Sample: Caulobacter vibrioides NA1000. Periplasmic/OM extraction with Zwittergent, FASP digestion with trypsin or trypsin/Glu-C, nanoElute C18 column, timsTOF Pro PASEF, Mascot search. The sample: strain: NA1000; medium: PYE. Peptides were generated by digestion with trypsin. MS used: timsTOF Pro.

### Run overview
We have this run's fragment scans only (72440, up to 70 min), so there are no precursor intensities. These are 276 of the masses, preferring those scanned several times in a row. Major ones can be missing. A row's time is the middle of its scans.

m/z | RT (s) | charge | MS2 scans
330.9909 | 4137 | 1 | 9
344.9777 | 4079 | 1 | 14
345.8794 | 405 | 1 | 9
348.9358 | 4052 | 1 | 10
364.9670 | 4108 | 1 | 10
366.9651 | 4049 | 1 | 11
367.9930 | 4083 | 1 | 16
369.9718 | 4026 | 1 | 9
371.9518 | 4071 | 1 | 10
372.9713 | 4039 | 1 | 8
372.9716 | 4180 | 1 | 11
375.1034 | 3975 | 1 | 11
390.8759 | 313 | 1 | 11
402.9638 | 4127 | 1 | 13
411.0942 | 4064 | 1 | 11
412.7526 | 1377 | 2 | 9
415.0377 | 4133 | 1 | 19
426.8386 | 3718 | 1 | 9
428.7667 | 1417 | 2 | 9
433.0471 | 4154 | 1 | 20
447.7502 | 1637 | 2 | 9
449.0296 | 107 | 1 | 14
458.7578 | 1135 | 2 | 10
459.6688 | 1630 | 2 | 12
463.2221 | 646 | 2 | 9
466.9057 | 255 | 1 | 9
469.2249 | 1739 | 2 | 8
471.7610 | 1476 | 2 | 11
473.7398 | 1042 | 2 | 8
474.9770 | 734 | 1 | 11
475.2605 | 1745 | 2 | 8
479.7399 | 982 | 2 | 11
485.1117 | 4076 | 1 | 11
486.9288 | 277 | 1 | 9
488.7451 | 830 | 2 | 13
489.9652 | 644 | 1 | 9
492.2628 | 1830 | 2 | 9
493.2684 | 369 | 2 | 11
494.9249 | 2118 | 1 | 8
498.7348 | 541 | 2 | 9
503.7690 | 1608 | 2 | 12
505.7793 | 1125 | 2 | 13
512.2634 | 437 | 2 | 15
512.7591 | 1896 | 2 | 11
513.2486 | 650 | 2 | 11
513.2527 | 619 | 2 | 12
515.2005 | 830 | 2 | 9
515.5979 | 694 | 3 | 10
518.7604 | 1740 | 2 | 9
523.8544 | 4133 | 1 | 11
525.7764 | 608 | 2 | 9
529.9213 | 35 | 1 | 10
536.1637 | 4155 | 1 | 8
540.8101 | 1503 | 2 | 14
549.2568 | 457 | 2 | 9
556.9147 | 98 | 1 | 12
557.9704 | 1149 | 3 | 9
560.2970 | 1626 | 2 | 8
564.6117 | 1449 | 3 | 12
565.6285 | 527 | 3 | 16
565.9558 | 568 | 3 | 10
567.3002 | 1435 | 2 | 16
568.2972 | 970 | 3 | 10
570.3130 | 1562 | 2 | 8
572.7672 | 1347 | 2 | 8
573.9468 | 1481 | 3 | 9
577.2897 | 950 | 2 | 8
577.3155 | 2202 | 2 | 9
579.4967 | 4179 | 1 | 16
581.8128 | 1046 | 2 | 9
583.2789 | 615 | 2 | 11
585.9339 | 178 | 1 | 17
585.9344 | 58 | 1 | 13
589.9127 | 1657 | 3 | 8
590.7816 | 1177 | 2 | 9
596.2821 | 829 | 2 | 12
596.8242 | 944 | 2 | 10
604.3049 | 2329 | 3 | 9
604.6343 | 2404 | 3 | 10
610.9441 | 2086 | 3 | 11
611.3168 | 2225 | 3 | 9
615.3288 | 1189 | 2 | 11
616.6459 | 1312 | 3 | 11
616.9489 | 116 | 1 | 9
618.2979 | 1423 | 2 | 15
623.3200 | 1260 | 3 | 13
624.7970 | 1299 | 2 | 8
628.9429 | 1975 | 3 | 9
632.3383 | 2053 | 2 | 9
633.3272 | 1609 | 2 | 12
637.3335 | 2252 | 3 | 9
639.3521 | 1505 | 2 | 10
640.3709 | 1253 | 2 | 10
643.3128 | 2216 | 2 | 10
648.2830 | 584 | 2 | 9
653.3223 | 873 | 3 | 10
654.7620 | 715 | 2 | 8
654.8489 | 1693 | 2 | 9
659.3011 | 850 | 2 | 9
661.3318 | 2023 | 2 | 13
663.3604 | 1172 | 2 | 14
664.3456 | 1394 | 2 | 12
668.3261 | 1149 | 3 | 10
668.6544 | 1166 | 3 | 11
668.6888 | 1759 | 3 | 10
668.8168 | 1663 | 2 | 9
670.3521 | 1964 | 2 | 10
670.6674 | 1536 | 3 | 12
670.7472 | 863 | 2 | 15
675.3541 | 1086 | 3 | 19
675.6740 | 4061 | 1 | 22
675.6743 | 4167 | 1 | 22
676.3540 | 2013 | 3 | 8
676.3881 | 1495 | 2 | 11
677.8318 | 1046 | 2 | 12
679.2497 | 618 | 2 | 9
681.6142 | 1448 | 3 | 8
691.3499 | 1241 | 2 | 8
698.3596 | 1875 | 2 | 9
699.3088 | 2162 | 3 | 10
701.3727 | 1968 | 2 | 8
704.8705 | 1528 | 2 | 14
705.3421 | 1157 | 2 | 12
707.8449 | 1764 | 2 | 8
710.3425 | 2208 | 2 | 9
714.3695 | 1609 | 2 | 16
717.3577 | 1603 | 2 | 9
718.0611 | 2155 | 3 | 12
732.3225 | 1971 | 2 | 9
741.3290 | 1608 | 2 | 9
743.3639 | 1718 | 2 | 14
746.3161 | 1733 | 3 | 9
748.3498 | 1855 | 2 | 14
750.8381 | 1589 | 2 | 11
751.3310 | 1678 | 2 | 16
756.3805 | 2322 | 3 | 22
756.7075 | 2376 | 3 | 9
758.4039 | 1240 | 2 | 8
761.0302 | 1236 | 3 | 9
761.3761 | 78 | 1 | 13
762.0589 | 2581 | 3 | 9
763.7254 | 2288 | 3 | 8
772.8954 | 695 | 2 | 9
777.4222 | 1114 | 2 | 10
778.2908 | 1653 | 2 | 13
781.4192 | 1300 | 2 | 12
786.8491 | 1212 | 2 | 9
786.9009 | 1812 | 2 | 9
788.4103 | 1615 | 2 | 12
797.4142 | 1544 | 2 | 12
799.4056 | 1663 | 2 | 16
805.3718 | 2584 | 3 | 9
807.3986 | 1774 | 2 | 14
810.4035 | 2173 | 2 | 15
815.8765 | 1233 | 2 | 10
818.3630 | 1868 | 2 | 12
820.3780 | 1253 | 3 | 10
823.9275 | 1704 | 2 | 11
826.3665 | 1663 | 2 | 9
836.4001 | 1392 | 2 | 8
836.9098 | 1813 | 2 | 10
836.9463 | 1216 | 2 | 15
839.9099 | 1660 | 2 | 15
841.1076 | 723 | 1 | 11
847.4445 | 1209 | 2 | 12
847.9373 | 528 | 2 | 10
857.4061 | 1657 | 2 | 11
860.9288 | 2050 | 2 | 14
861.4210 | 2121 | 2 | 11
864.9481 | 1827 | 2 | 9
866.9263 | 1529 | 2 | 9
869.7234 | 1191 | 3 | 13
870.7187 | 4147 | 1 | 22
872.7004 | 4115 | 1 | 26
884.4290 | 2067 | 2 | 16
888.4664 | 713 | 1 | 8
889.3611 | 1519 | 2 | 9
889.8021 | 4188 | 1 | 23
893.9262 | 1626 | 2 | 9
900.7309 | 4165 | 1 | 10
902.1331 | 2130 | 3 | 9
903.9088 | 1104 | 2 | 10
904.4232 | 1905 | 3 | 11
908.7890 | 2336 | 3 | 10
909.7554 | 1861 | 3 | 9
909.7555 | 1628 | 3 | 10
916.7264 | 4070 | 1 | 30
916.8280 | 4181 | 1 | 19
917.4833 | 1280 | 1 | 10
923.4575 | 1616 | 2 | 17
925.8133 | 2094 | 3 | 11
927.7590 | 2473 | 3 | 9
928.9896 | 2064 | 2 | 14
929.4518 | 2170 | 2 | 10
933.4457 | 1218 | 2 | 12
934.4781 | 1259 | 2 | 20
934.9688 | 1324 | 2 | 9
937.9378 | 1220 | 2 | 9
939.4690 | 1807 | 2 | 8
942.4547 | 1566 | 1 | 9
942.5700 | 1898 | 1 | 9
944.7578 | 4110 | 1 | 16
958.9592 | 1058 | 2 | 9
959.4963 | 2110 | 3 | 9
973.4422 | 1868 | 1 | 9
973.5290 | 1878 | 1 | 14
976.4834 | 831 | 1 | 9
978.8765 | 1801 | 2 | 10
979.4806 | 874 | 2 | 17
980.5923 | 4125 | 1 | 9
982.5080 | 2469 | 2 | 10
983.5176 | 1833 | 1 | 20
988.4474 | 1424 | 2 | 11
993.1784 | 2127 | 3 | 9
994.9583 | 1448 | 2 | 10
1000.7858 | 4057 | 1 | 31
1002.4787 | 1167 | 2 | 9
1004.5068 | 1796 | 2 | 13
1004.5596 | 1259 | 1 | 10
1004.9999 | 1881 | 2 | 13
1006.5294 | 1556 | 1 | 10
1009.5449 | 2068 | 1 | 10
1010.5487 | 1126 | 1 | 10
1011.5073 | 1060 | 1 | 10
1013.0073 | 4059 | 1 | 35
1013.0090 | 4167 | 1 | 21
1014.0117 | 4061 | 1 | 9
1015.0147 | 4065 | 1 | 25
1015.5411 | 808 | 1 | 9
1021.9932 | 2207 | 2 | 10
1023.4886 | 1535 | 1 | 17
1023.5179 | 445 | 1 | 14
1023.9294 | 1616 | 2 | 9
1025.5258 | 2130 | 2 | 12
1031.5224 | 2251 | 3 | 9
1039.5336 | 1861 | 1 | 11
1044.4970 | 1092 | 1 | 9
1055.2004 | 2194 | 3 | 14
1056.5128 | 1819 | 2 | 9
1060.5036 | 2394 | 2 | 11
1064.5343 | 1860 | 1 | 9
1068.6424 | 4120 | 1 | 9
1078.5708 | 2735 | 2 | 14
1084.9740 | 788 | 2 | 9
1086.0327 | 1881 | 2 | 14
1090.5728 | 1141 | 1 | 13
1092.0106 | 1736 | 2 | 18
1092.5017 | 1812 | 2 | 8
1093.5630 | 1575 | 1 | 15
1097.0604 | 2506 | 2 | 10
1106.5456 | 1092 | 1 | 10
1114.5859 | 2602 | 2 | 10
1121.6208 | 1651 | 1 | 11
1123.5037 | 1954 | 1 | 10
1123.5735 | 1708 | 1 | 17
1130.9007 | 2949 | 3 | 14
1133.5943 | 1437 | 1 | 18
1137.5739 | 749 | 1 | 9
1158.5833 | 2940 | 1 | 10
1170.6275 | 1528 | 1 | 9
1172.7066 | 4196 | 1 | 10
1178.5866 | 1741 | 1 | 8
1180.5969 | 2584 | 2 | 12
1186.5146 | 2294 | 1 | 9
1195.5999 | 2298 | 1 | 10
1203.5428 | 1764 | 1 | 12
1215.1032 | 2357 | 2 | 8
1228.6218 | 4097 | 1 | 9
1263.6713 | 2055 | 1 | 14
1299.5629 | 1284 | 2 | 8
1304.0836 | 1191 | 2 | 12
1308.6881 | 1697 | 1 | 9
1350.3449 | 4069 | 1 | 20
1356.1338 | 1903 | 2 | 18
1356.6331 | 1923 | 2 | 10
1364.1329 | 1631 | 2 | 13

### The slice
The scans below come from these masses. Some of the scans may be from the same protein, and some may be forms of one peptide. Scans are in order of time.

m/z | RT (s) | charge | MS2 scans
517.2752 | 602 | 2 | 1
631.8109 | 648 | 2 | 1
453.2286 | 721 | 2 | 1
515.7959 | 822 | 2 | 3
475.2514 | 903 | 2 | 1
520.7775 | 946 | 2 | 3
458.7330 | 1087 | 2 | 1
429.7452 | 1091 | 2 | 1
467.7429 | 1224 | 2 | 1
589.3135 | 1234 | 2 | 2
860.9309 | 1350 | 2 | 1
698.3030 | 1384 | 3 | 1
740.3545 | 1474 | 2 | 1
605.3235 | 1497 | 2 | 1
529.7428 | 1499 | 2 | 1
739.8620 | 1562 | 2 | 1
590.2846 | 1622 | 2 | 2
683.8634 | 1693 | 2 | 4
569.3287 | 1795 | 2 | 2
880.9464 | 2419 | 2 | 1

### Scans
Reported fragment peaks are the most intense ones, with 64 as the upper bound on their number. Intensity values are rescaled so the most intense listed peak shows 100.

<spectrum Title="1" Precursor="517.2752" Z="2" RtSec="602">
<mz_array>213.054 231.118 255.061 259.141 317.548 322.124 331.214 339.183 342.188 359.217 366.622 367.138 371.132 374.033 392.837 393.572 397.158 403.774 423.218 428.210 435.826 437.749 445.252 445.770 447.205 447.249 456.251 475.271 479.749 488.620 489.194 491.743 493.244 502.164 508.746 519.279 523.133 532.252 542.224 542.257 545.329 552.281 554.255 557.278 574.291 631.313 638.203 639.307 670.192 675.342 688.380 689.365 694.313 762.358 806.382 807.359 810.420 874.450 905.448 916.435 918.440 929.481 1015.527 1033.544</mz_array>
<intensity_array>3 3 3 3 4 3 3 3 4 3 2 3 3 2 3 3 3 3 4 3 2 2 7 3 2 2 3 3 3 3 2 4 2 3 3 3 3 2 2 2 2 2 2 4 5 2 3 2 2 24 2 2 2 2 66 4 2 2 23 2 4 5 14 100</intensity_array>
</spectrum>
Peak assignments:
| m/z | ion |
|---|---|
| 445.252 | y4 |
| 574.291 | y5 |
| 675.342 | y6 |
| 806.382 | y7 |
| 905.448 | y8 |
| 359.217 | b3 |
| 688.380 | b6 |
| 342.188 | b3-NH3 |
| 331.214 | a3 |
| 1033.544 | precursor |
Suggested sequence: KVMTEVGNR
Chance of being right: 99%
Protein: TonB-dependent outer membrane receptor (CCNA_01695, A0A0H3C771)

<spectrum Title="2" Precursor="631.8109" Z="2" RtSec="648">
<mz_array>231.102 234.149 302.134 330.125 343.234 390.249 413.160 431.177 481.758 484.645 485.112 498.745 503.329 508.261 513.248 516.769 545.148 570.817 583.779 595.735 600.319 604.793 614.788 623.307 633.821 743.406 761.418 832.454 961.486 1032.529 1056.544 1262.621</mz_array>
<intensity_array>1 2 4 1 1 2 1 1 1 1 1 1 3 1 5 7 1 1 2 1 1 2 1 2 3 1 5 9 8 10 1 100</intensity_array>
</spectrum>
Peak assignments:
| m/z | ion |
|---|---|
| 234.149 | y2 |
| 390.249 | y3 |
| 503.329 | y4 |
| 761.418 | y6 |
| 832.454 | y7 |
| 961.486 | y8 |
| 1032.529 | y9 |
| 516.769 | y9 2+ |
| 231.102 | b2 |
| 302.134 | b3 |
| 431.177 | b4 |
| 743.406 | y6-H2O |
| 508.261 | y9-NH3 2+ |
| 413.160 | b4-H2O |
| 623.307 | precursor-NH3 2+ |
| 1262.621 | precursor |
Suggested sequence: TEAEAEELRKS
Chance of being right: 99%
Protein: Sec-independent protein translocase protein TatA (tatA, B8GX57)

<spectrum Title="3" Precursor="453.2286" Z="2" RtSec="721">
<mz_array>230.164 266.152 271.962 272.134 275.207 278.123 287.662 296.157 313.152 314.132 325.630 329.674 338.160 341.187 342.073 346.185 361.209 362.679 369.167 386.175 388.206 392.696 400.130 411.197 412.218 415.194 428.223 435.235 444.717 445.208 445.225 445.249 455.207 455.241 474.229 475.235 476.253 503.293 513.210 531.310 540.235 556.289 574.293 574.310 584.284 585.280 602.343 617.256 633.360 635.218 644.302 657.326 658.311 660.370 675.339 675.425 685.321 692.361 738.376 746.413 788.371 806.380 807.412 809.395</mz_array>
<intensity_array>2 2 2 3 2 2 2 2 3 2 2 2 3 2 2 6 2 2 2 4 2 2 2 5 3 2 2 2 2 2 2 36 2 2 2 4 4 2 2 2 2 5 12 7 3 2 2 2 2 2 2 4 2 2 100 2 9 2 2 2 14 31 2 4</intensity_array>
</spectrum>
Compared with scan 1, this peptide measures about 128.09 Da lighter. Recurring here: scan 1's y4, y5, y6 and y7.
Peak assignments:
| m/z | ion |
|---|---|
| 346.185 | y3 |
| 445.249 | y4 |
| 574.293 | y5 |
| 675.339 | y6 |
| 806.380 | y7 |
| 272.134 | y2-NH3 |
| 428.223 | y4-NH3 |
| 657.326 | y6-H2O |
| 658.311 | y6-NH3 |
| 788.371 | y7-H2O |
| 444.717 | precursor-NH3 2+ |
Suggested sequence: VMTEVGNR
Chance of being right: 99%
Protein: TonB-dependent outer membrane receptor (CCNA_01695, A0A0H3C771)

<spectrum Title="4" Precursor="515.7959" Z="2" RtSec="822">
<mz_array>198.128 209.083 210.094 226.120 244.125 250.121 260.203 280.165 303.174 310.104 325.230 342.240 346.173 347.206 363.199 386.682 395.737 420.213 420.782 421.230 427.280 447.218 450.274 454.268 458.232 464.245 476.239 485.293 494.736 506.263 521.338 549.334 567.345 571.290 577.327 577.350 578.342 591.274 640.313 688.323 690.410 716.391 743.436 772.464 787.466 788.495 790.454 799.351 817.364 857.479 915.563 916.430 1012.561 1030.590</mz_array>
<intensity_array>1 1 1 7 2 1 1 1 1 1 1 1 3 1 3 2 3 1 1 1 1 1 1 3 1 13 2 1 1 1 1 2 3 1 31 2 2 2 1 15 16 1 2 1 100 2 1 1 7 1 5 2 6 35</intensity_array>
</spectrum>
Peak assignments:
| m/z | ion |
|---|---|
| 363.199 | y3 |
| 464.245 | y4 |
| 577.327 | y5 |
| 690.410 | y6 |
| 787.466 | y7 |
| 915.563 | y8 |
| 244.125 | b2 |
| 454.268 | b4 |
| 567.345 | b5 |
| 346.173 | y3-NH3 |
| 447.218 | y4-NH3 |
| 280.165 | y5-H2O 2+ |
| 226.120 | b2-H2O |
| 549.334 | b5-H2O |
| 1030.590 | precursor |
Suggested sequence: DKPILTTSR
Chance of being right: 99%
Protein: TonB-dependent outer membrane receptor (CCNA_01695, A0A0H3C771)
Probable second peptide in the scan: IVEPDETAR, charge 2, m/z 515.26; its peaks: y3 347.206, y5 591.274, y6 688.323, y7 817.364, y8 916.430

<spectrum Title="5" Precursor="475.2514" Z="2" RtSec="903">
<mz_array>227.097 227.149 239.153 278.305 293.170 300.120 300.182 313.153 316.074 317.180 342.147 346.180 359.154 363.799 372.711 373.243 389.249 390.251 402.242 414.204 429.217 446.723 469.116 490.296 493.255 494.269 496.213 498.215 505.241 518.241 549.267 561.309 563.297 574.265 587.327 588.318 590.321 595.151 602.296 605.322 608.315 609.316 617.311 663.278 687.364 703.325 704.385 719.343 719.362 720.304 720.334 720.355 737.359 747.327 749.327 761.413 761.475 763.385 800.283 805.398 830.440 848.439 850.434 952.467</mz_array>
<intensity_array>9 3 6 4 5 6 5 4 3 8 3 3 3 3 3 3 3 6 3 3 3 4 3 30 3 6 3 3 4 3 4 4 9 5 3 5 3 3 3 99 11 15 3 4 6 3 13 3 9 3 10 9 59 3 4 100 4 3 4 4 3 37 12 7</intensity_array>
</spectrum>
Peak assignments:
| m/z | ion |
|---|---|
| 389.249 | y3 |
| 490.296 | y4 |
| 605.322 | y5 |
| 704.385 | y6 |
| 761.413 | y7 |
| 848.439 | y8 |
| 687.364 | y6-NH3 |
| 830.440 | y8-H2O |
| 359.154 | internal SGVD |
Suggested sequence: TSGVDTTLR
Chance of being right: 99%
Protein: TonB-dependent outer membrane receptor (CCNA_01695, A0A0H3C771)

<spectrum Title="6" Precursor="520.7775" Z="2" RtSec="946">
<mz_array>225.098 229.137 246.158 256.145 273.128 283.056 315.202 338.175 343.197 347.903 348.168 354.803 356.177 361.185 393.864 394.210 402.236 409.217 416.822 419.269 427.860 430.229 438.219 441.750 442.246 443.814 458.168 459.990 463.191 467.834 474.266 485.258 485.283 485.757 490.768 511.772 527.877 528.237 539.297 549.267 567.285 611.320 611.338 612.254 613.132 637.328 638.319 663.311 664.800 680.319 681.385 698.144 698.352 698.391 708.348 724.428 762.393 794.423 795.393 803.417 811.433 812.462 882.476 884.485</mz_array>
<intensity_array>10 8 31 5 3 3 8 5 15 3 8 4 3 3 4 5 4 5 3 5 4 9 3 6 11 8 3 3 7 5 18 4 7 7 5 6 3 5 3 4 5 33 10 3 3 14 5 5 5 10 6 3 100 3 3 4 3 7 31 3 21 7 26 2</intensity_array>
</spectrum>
Peak assignments:
| m/z | ion |
|---|---|
| 246.158 | y2 |
| 361.185 | y3 |
| 474.266 | y4 |
| 611.320 | y5 |
| 698.352 | y6 |
| 811.433 | y7 |
| 882.476 | y8 |
| 441.750 | y8 2+ |
| 485.258 | y9 2+ |
| 343.197 | b4 |
| 430.229 | b5 |
| 567.285 | b6 |
| 795.393 | b8 |
| 794.423 | y7-NH3 |
| 549.267 | b6-H2O |
| 315.202 | a4 |
| 402.236 | a5 |
| 511.772 | precursor-H2O 2+ |
| 225.098 | internal SH |
| 409.217 | internal ALSH |
Suggested sequence: ASALSHLDAR
Chance of being right: 99%
Protein: Ubiquinone biosynthesis protein COQ9 (CCNA_03405, A0A0H3CD66)

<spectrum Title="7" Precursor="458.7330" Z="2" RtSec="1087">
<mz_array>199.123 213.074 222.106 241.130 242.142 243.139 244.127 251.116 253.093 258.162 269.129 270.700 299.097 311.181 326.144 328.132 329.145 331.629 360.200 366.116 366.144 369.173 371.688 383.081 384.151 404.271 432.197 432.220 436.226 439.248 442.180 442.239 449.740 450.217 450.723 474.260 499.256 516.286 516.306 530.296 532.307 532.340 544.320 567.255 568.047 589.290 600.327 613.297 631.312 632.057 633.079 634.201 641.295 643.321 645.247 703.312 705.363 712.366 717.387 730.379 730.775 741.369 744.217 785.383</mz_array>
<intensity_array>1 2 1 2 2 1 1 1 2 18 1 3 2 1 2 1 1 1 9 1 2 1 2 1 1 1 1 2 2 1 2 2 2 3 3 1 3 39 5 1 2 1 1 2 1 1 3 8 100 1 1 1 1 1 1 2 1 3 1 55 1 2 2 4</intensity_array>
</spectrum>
Peak assignments:
| m/z | ion |
|---|---|
| 360.200 | y3 |
| 516.286 | y5 |
| 631.312 | y6 |
| 730.379 | y7 |
| 442.239 | y4-NH3 |
| 499.256 | y5-NH3 |
| 613.297 | y6-H2O |
| 712.366 | y7-H2O |
| 258.162 | a2 |
| 450.217 | precursor-NH3 2+ |
| 329.145 | internal DGVG |
| 450.723 | precursor-NH3 2+ 13C |
Suggested sequence: WVDGVGQR
Chance of being right: 70%
Other possibilities: something unlisted (30%)
Protein: TonB-dependent outer membrane receptor (CCNA_01695, A0A0H3C771), if the peptide is right

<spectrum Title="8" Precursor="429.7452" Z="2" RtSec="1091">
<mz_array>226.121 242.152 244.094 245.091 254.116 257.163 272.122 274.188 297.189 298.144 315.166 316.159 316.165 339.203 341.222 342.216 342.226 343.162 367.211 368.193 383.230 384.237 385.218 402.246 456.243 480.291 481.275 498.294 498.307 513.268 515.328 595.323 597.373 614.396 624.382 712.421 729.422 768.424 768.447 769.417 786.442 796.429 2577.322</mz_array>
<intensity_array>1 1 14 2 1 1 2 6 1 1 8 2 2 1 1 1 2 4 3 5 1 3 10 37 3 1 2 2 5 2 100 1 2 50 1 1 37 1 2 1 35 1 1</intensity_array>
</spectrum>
Peak assignments:
| m/z | ion |
|---|---|
| 274.188 | y2 |
| 402.246 | y3 |
| 515.328 | y4 |
| 614.396 | y5 |
| 729.422 | y6 |
| 786.442 | y7 |
| 244.094 | b3 |
| 343.162 | b4 |
| 456.243 | b5 |
| 257.163 | y2-NH3 |
| 385.218 | y3-NH3 |
| 498.307 | y4-NH3 |
| 597.373 | y5-NH3 |
| 769.417 | y7-NH3 |
| 315.166 | a4 |
| 272.122 | internal GDV |
Suggested sequence: AGDVIQVR as its M+1 isotope
Chance of being right: 90%
Other possibilities: M[Oxidation]PVLNLR (5%)
The evidence is split between these peptides.
Protein: Small ribosomal subunit protein uS4 (rpsD, B8H053)

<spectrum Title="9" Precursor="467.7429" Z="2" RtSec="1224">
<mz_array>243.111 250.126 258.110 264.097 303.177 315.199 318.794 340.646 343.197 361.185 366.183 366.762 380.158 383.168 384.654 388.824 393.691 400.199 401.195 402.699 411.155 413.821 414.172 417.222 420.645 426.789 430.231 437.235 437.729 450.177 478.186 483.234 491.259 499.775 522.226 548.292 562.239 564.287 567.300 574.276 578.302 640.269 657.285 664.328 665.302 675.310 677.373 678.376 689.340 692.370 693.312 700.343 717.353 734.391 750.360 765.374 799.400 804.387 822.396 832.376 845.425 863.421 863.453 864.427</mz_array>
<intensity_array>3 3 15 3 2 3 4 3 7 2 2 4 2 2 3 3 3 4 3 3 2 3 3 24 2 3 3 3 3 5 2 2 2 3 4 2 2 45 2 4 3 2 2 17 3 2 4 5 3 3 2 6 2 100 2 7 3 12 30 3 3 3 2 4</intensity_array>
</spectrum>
Peak assignments:
| m/z | ion |
|---|---|
| 303.177 | y2 |
| 417.222 | y3 |
| 564.287 | y4 |
| 677.373 | y5 |
| 734.391 | y6 |
| 863.421 | y7 |
| 258.110 | b3 |
| 400.199 | y3-NH3 |
| 845.425 | y7-H2O |
Suggested sequence: AEGLFNQR
Chance of being right: 99%
Protein: TonB-dependent outer membrane receptor (CCNA_01695, A0A0H3C771)

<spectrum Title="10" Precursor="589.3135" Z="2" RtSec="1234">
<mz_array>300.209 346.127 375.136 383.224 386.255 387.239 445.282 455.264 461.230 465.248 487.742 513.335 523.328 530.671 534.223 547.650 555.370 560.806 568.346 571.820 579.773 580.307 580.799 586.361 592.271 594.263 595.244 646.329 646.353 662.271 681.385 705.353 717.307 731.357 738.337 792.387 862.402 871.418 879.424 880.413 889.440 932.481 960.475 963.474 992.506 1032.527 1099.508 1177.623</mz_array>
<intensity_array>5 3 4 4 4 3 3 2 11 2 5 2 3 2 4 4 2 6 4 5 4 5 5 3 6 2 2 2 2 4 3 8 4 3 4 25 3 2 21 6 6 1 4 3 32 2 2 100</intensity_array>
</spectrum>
Peak assignments:
| m/z | ion |
|---|---|
| 461.230 | y5 |
| 592.271 | y6 |
| 705.353 | y7 |
| 792.387 | y8 |
| 879.424 | y9 |
| 992.506 | y10 |
| 560.806 | y11 2+ |
| 586.361 | b6 |
| 889.440 | b9 |
| 960.475 | b10 |
| 862.402 | y9-NH3 |
| 487.742 | y10-H2O 2+ |
| 455.264 | b5-H2O |
| 568.346 | b6-H2O |
| 871.418 | b9-H2O |
| 932.481 | a10 |
| 580.307 | precursor-H2O 2+ |
| 580.799 | precursor-NH3 2+ |
| 1177.623 | precursor |
Suggested sequence: GKLSSIMGDAAK
Chance of being right: 99%
Protein: Sec-independent protein translocase protein TatA (tatA, B8GX57)

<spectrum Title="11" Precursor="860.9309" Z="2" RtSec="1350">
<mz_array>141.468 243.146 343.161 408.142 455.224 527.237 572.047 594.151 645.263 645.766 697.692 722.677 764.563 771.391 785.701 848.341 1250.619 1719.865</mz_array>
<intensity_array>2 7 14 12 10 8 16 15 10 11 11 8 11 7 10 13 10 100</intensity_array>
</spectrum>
Peak assignments:
| m/z | ion |
|---|---|
| 1250.619 | y11 |
| 243.146 | b2 |
| 771.391 | b7 |
Suggested sequence: NKIDTQALNGVNYDR
Chance of being right: 60%
Other possibilities: something unlisted (40%)
Protein: TonB-dependent outer membrane receptor (CCNA_01695, A0A0H3C771), if the peptide is right

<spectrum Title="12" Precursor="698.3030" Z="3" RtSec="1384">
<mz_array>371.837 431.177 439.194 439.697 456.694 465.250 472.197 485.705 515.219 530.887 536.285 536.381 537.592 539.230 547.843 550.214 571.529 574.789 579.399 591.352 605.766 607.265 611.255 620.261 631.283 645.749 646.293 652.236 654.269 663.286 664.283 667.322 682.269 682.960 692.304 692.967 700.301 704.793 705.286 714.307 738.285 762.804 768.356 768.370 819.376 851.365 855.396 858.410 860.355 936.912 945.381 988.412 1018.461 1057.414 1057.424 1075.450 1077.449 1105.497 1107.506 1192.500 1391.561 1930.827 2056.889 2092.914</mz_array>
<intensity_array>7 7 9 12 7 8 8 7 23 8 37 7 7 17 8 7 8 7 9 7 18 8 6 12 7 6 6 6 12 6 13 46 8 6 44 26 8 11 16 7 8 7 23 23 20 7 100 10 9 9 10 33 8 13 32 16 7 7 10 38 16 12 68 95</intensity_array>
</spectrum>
Peak assignments:
| m/z | ion |
|---|---|
| 465.250 | y4 |
| 536.285 | y5 |
| 667.322 | y6 |
| 768.370 | y7 |
| 855.396 | y8 |
| 1018.461 | y9 |
| 1105.497 | y10 |
| 936.912 | y18 2+ |
| 631.283 | b6 |
| 860.355 | b9 |
| 988.412 | b10 |
| 1075.450 | b11 |
| 663.286 | b13 2+ |
| 945.381 | b18 2+ |
| 485.705 | b10-H2O 2+ |
| 1057.424 | b11-H2O |
| 611.255 | b12-NH3 2+ |
| 654.269 | b13-H2O 2+ |
| 704.793 | b14-H2O 2+ |
| 705.286 | b14-NH3 2+ |
| 692.304 | precursor-H2O 3+ |
| 2092.914 | precursor |
Suggested sequence: YGATTHGDGQSYSTMANFGK
Chance of being right: 99%
Protein: TonB-dependent outer membrane receptor (CCNA_01695, A0A0H3C771)

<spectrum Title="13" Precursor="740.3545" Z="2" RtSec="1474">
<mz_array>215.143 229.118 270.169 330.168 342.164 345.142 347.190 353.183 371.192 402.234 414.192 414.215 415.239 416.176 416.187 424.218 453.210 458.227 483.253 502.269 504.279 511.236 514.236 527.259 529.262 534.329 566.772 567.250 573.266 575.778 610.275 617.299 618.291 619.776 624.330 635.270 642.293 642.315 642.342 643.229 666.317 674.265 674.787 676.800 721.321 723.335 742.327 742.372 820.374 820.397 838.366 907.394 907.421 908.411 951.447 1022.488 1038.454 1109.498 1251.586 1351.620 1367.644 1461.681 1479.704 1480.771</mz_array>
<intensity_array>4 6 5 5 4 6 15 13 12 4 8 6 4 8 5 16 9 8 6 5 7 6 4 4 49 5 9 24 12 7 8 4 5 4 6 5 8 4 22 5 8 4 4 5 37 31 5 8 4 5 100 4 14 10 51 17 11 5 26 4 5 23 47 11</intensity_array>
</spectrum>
Peak assignments:
| m/z | ion |
|---|---|
| 453.210 | y3 |
| 567.250 | y4 |
| 666.317 | y5 |
| 723.335 | y6 |
| 838.366 | y7 |
| 951.447 | y8 |
| 1022.488 | y9 |
| 575.778 | y10 2+ |
| 1251.586 | y11 |
| 229.118 | b2 |
| 330.168 | b3 |
| 458.227 | b4 |
| 529.262 | b5 |
| 642.342 | b6 |
| 566.772 | y10-H2O 2+ |
| 617.299 | y11-H2O 2+ |
| 624.330 | b6-H2O |
| 1479.704 | precursor |
| 345.142 | internal DTQ |
| 416.176 | internal DTQA |
Suggested sequence: IDTQALN[Deamidated]GVNYDR
Chance of being right: 99%
Protein: TonB-dependent outer membrane receptor (CCNA_01695, A0A0H3C771)

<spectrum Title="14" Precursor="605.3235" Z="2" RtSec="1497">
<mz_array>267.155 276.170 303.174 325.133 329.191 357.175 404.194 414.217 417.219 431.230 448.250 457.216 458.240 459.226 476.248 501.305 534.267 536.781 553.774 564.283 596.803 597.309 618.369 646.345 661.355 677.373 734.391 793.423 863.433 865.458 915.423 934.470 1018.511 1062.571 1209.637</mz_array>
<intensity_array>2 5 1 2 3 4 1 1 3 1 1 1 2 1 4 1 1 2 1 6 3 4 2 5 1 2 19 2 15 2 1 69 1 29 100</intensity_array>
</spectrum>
Against scan 9, the neutral mass is about 275.16 Da heavier. Recurring here: scan 9's y2, y3, y4, y5, y6 and y7.
Peak assignments:
| m/z | ion |
|---|---|
| 303.174 | y2 |
| 417.219 | y3 |
| 564.283 | y4 |
| 677.373 | y5 |
| 734.391 | y6 |
| 863.433 | y7 |
| 934.470 | y8 |
| 1062.571 | y9 |
| 276.170 | b2 |
| 476.248 | b4 |
| 646.345 | b6 |
| 793.423 | b7 |
| 329.191 | b3-H2O |
| 458.240 | b4-H2O |
| 459.226 | b4-NH3 |
| 1018.511 | b9-NH3 |
| 448.250 | a4 |
| 596.803 | precursor-NH3 2+ |
| 1209.637 | precursor |
| 597.309 | precursor-NH3 2+ 13C |
Suggested sequence: FKAEGLFNQR
Chance of being right: 99%
Protein: TonB-dependent outer membrane receptor (CCNA_01695, A0A0H3C771)

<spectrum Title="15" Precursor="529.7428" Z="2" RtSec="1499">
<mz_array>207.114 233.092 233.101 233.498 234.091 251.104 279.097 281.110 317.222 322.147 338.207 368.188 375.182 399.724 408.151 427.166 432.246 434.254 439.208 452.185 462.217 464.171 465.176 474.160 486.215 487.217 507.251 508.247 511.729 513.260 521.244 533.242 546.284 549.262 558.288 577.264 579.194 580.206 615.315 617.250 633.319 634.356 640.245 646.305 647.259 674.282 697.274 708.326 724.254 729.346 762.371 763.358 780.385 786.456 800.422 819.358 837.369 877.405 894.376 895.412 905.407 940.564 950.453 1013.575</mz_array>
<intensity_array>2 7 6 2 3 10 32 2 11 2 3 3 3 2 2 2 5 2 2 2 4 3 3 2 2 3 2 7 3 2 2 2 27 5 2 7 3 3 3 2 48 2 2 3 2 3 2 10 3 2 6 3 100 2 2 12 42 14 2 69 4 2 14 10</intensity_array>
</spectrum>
Peak assignments:
| m/z | ion |
|---|---|
| 317.222 | y3 |
| 432.246 | y4 |
| 546.284 | y5 |
| 633.319 | y6 |
| 780.385 | y7 |
| 895.412 | y8 |
| 279.097 | b2 |
| 615.315 | y6-H2O |
| 762.371 | y7-H2O |
| 763.358 | y7-NH3 |
| 877.405 | y8-H2O |
| 439.208 | y8-H2O 2+ |
| 408.151 | b3-H2O |
| 724.254 | b6-H2O |
| 894.376 | b8-H2O |
| 251.104 | a2 |
Suggested sequence: YDFSNDLGK
Chance of being right: 99%
Protein: TonB-dependent outer membrane receptor (CCNA_01695, A0A0H3C771)

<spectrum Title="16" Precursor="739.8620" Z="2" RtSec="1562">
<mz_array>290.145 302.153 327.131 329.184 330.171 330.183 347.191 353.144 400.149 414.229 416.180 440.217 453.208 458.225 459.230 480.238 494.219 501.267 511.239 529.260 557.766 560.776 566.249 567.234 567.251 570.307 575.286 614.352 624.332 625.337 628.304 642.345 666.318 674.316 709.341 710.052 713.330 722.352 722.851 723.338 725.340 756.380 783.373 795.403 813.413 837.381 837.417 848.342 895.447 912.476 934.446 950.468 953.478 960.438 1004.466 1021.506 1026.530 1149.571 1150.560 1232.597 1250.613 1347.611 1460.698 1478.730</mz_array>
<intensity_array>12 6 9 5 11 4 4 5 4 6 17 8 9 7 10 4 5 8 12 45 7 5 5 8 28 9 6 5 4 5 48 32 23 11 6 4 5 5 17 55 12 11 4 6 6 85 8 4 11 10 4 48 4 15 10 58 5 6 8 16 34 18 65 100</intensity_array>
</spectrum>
Relative to scan 13, this peptide measures about 0.99 Da lighter. The peaks in common include that scan's b3, b4, b5, b6, y3, y4, y5 and y6. Moved by the same mass, divided by the ion's charge: that scan's y7 to 837.381, y8 to 950.468, y9 to 1021.506, y10 2+ to 575.286, y11 to 1250.613.
Peak assignments:
| m/z | ion |
|---|---|
| 290.145 | y2 |
| 453.208 | y3 |
| 567.251 | y4 |
| 666.318 | y5 |
| 723.338 | y6 |
| 837.381 | y7 |
| 950.468 | y8 |
| 1021.506 | y9 |
| 1149.571 | y10 |
| 575.286 | y10 2+ |
| 1250.613 | y11 |
| 330.171 | b3 |
| 458.225 | b4 |
| 529.260 | b5 |
| 642.345 | b6 |
| 756.380 | b7 |
| 813.413 | b8 |
| 912.476 | b9 |
| 1026.530 | b10 |
| 1004.466 | y9-NH3 |
| 1232.597 | y11-H2O |
| 1347.611 | y12-H2O |
| 674.316 | y12-H2O 2+ |
| 440.217 | b4-H2O |
| 624.332 | b6-H2O |
| 795.403 | b8-H2O |
| 895.447 | b9-NH3 |
| 501.267 | a5 |
| 614.352 | a6 |
| 1478.730 | precursor |
| 416.180 | internal DTQA |
Suggested sequence: IDTQALNGVNYDR
Chance of being right: 99%
Protein: TonB-dependent outer membrane receptor (CCNA_01695, A0A0H3C771)

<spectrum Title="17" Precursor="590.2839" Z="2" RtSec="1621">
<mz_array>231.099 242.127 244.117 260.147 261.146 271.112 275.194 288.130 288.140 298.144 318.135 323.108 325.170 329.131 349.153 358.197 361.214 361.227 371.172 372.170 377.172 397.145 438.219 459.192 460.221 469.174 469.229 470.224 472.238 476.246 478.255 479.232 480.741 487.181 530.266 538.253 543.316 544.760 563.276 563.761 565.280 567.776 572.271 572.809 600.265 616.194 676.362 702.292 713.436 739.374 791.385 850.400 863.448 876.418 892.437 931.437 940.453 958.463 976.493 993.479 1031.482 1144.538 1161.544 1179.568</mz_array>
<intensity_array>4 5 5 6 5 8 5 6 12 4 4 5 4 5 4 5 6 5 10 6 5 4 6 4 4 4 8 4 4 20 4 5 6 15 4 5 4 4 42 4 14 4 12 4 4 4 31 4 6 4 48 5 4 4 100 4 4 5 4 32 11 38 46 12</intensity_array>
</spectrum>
Peak assignments:
| m/z | ion |
|---|---|
| 361.214 | y3 |
| 476.246 | y4 |
| 563.276 | y5 |
| 676.362 | y6 |
| 791.385 | y7 |
| 892.437 | y8 |
| 993.479 | y9 |
| 288.130 | b2 |
| 371.172 | b3-H2O |
Suggested sequence: WTTDLSDSVR
Chance of being right: 99%
Protein: TonB-dependent outer membrane receptor (CCNA_01695, A0A0H3C771)

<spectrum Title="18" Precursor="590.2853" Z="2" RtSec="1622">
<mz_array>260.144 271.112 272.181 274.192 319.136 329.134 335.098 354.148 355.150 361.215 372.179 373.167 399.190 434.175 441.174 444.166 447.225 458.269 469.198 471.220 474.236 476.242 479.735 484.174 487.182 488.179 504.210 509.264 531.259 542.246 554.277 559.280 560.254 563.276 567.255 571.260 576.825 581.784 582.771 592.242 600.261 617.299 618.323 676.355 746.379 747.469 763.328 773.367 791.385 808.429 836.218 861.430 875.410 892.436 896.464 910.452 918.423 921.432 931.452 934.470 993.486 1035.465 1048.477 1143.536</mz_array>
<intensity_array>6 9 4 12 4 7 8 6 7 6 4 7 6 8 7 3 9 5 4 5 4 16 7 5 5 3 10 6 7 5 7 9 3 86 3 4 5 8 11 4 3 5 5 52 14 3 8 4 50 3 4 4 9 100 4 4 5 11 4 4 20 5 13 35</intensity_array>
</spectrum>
Same precursor as scan 17 and at about the same time. Recurring here: that scan's y3, y4, y5, y6, y7, y8 and y9.
Peak assignments:
| m/z | ion |
|---|---|
| 274.192 | y2 |
| 361.215 | y3 |
| 476.242 | y4 |
| 563.276 | y5 |
| 676.355 | y6 |
| 791.385 | y7 |
| 892.436 | y8 |
| 993.486 | y9 |
| 504.210 | b4 |
| 617.299 | b5 |
| 773.367 | y7-H2O |
| 875.410 | y8-NH3 |
| 260.144 | a2 |
| 581.784 | precursor-NH3 2+ |
Suggested sequence: WTTDLSDSVR
Chance of being right: 99%
Protein: TonB-dependent outer membrane receptor (CCNA_01695, A0A0H3C771)

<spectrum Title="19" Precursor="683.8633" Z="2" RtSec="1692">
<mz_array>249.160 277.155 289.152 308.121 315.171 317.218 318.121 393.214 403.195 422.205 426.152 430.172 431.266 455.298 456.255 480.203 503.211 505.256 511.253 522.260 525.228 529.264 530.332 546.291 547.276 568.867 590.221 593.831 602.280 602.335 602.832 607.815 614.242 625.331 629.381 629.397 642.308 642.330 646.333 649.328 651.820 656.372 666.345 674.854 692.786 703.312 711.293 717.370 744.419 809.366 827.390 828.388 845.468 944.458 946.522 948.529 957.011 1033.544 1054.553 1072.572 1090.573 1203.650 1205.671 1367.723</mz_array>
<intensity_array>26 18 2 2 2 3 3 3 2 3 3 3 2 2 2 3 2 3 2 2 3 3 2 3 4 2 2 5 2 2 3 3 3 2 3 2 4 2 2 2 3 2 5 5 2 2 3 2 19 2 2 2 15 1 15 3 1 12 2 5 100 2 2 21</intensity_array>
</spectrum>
Peak assignments:
| m/z | ion |
|---|---|
| 317.218 | y3 |
| 431.266 | y4 |
| 530.332 | y5 |
| 629.397 | y6 |
| 744.419 | y7 |
| 845.468 | y8 |
| 946.522 | y9 |
| 1033.544 | y10 |
| 1090.573 | y11 |
| 1203.650 | y12 |
| 602.335 | y12 2+ |
| 277.155 | b2 |
| 522.260 | b5 |
| 1072.572 | y11-H2O |
| 593.831 | y12-NH3 2+ |
| 403.195 | b4-H2O |
| 249.160 | a2 |
| 674.854 | precursor-H2O 2+ |
Suggested sequence: YIGSTTDVVNAVK
Chance of being right: 99%
Protein: TonB-dependent outer membrane receptor (CCNA_01695, A0A0H3C771)

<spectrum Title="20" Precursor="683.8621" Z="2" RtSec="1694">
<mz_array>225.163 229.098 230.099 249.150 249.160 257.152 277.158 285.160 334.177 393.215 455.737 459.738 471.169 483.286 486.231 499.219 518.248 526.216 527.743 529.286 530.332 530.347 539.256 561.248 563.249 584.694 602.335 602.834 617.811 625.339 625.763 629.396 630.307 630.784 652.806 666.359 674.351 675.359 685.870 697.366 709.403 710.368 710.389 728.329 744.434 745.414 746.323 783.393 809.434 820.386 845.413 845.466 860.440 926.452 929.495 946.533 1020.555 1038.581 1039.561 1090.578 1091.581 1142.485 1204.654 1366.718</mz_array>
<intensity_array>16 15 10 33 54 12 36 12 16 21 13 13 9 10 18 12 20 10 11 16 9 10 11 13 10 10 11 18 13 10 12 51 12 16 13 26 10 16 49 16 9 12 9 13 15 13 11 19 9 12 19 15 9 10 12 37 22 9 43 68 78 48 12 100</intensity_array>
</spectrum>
The same precursor as scan 19 and at about the same time. Recurring here: that scan's b2, y5, y6, y7, y8, y9, y11 and y12 2+.
Peak assignments:
| m/z | ion |
|---|---|
| 530.332 | y5 |
| 629.396 | y6 |
| 744.434 | y7 |
| 845.466 | y8 |
| 946.533 | y9 |
| 1090.578 | y11 |
| 602.335 | y12 2+ |
| 277.158 | b2 |
| 334.177 | b3 |
| 929.495 | y9-NH3 |
| 249.160 | a2 |
| 675.359 | precursor-NH3 2+ |
| 1366.718 | precursor |
| 1091.581 | y11 13C |
Suggested sequence: YIGSTTDVVNAVK
Chance of being right: 99%
Protein: TonB-dependent outer membrane receptor (CCNA_01695, A0A0H3C771)

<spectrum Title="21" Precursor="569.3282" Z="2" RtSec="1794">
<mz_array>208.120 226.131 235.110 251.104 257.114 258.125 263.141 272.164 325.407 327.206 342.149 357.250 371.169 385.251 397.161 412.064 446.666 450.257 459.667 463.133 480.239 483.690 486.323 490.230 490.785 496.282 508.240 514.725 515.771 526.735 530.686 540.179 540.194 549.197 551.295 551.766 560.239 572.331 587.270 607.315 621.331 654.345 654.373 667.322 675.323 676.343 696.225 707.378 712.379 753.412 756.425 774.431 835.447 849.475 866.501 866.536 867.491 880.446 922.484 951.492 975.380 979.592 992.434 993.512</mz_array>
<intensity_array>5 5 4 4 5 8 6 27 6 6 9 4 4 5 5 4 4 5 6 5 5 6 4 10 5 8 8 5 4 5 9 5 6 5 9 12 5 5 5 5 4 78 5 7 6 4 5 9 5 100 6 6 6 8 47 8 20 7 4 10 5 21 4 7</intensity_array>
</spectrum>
Peak assignments:
| m/z | ion |
|---|---|
| 496.282 | y4 |
| 654.345 | y6 |
| 753.412 | y7 |
| 866.501 | y8 |
| 979.592 | y9 |
| 272.164 | b3 |
| 385.251 | b4 |
| 849.475 | y8-NH3 |
| 357.250 | a4 |
| 251.104 | internal SY |
| 263.141 | internal YV |
Suggested sequence: SAILVSASYVK
Chance of being right: 99%
Protein: TonB-dependent outer membrane receptor (CCNA_01695, A0A0H3C771)

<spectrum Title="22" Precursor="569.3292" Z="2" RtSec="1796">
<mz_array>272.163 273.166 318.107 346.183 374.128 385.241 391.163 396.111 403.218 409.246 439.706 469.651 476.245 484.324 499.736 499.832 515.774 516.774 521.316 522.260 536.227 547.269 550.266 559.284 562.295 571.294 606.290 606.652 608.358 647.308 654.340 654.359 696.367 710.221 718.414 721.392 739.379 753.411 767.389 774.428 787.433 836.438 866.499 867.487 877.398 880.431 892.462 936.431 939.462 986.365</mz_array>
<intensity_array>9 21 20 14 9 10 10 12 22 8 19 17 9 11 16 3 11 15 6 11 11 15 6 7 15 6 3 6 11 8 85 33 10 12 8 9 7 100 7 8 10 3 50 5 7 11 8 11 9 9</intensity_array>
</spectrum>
The same precursor as scan 21 and at about the same time. Shared peaks include that scan's b3, b4, y6, y7 and y8.
Peak assignments:
| m/z | ion |
|---|---|
| 409.246 | y3 |
| 654.340 | y6 |
| 753.411 | y7 |
| 866.499 | y8 |
| 272.163 | b3 |
| 385.241 | b4 |
| 892.462 | b9 |
Suggested sequence: SAILVSASYVK
Chance of being right: 99%
Protein: TonB-dependent outer membrane receptor (CCNA_01695, A0A0H3C771)

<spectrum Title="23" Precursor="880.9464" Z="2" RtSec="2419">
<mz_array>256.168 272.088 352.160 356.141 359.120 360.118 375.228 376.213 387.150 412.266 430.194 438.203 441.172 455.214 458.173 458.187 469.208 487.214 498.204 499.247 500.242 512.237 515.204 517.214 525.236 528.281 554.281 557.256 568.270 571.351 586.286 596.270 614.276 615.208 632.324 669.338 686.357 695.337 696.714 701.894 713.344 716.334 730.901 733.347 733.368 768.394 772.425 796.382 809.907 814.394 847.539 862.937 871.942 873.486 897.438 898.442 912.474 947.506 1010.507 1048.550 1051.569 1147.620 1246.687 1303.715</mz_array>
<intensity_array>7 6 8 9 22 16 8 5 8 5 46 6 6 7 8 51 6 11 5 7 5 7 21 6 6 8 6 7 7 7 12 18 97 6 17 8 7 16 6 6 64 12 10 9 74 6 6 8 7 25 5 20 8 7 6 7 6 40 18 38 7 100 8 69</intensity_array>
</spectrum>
Peak assignments:
| m/z | ion |
|---|---|
| 375.228 | y3 |
| 632.324 | y5 |
| 733.368 | y6 |
| 947.506 | y8 |
| 1048.550 | y9 |
| 1147.620 | y10 |
| 1246.687 | y11 |
| 1303.715 | y12 |
| 701.894 | y13 2+ |
| 359.120 | b4 |
| 458.187 | b5 |
| 515.204 | b6 |
| 614.276 | b7 |
| 713.344 | b8 |
| 814.394 | b9 |
| 596.270 | b7-H2O |
| 695.337 | b8-H2O |
| 796.382 | b9-H2O |
| 897.438 | b10-H2O |
| 1010.507 | b11-H2O |
| 430.194 | a5 |
| 487.214 | a6 |
| 586.286 | a7 |
| 871.942 | precursor-H2O 2+ |
| 256.168 | internal VGV |
Suggested sequence: DADGVGVVTTITEQDLK
Chance of being right: 99%
Protein: TonB-dependent outer membrane receptor (CCNA_01695, A0A0H3C771)

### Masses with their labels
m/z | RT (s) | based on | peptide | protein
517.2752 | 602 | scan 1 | KVMTEVGNR | TonB-dependent outer membrane receptor (A0A0H3C771)
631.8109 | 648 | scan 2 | TEAEAEELRKS | tatA
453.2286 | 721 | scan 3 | VMTEVGNR | TonB-dependent outer membrane receptor (A0A0H3C771)
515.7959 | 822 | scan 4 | DKPILTTSR | TonB-dependent outer membrane receptor (A0A0H3C771)
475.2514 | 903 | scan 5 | TSGVDTTLR | TonB-dependent outer membrane receptor (A0A0H3C771)
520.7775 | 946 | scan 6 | ASALSHLDAR | Ubiquinone biosynthesis protein COQ9 (A0A0H3CD66)
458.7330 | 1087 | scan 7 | WVDGVGQR (uncertain) | TonB-dependent outer membrane receptor (A0A0H3C771), if the peptide is right
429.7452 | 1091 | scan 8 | AGDVIQVR as its M+1 isotope | rpsD
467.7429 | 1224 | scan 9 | AEGLFNQR | TonB-dependent outer membrane receptor (A0A0H3C771)
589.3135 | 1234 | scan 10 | GKLSSIMGDAAK | tatA
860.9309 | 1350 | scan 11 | NKIDTQALNGVNYDR (uncertain) | TonB-dependent outer membrane receptor (A0A0H3C771), if the peptide is right
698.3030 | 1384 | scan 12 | YGATTHGDGQSYSTMANFGK | TonB-dependent outer membrane receptor (A0A0H3C771)
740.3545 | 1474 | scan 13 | IDTQALN[Deamidated]GVNYDR | TonB-dependent outer membrane receptor (A0A0H3C771)
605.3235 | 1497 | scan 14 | FKAEGLFNQR | TonB-dependent outer membrane receptor (A0A0H3C771)
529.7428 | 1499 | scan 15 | YDFSNDLGK | TonB-dependent outer membrane receptor (A0A0H3C771)
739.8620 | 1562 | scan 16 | IDTQALNGVNYDR | TonB-dependent outer membrane receptor (A0A0H3C771)
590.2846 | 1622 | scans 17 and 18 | WTTDLSDSVR | TonB-dependent outer membrane receptor (A0A0H3C771)
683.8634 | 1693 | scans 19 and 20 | YIGSTTDVVNAVK | TonB-dependent outer membrane receptor (A0A0H3C771)
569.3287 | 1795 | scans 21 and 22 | SAILVSASYVK | TonB-dependent outer membrane receptor (A0A0H3C771)
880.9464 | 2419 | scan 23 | DADGVGVVTTITEQDLK | TonB-dependent outer membrane receptor (A0A0H3C771)

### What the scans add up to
- Scans 1, 3, 4, 5, 9, 12, 13, 14, 15, 16, 17, 18, 19, 20, 21, 22 and 23: 13 peptides of TonB-dependent outer membrane receptor (CCNA_01695, A0A0H3C771). These scans cover residues 64-80, 203-222, 227-246, 341-360, 418-426, 465-477, 808-825 and 890-902 of its 970 residues. Scans 7 and 11 may belong here too.
- Scans 2 and 10: 2 peptides of Sec-independent protein translocase protein TatA (tatA, B8GX57). These scans cover residues 24-35 and 64-74 of its 74 residues.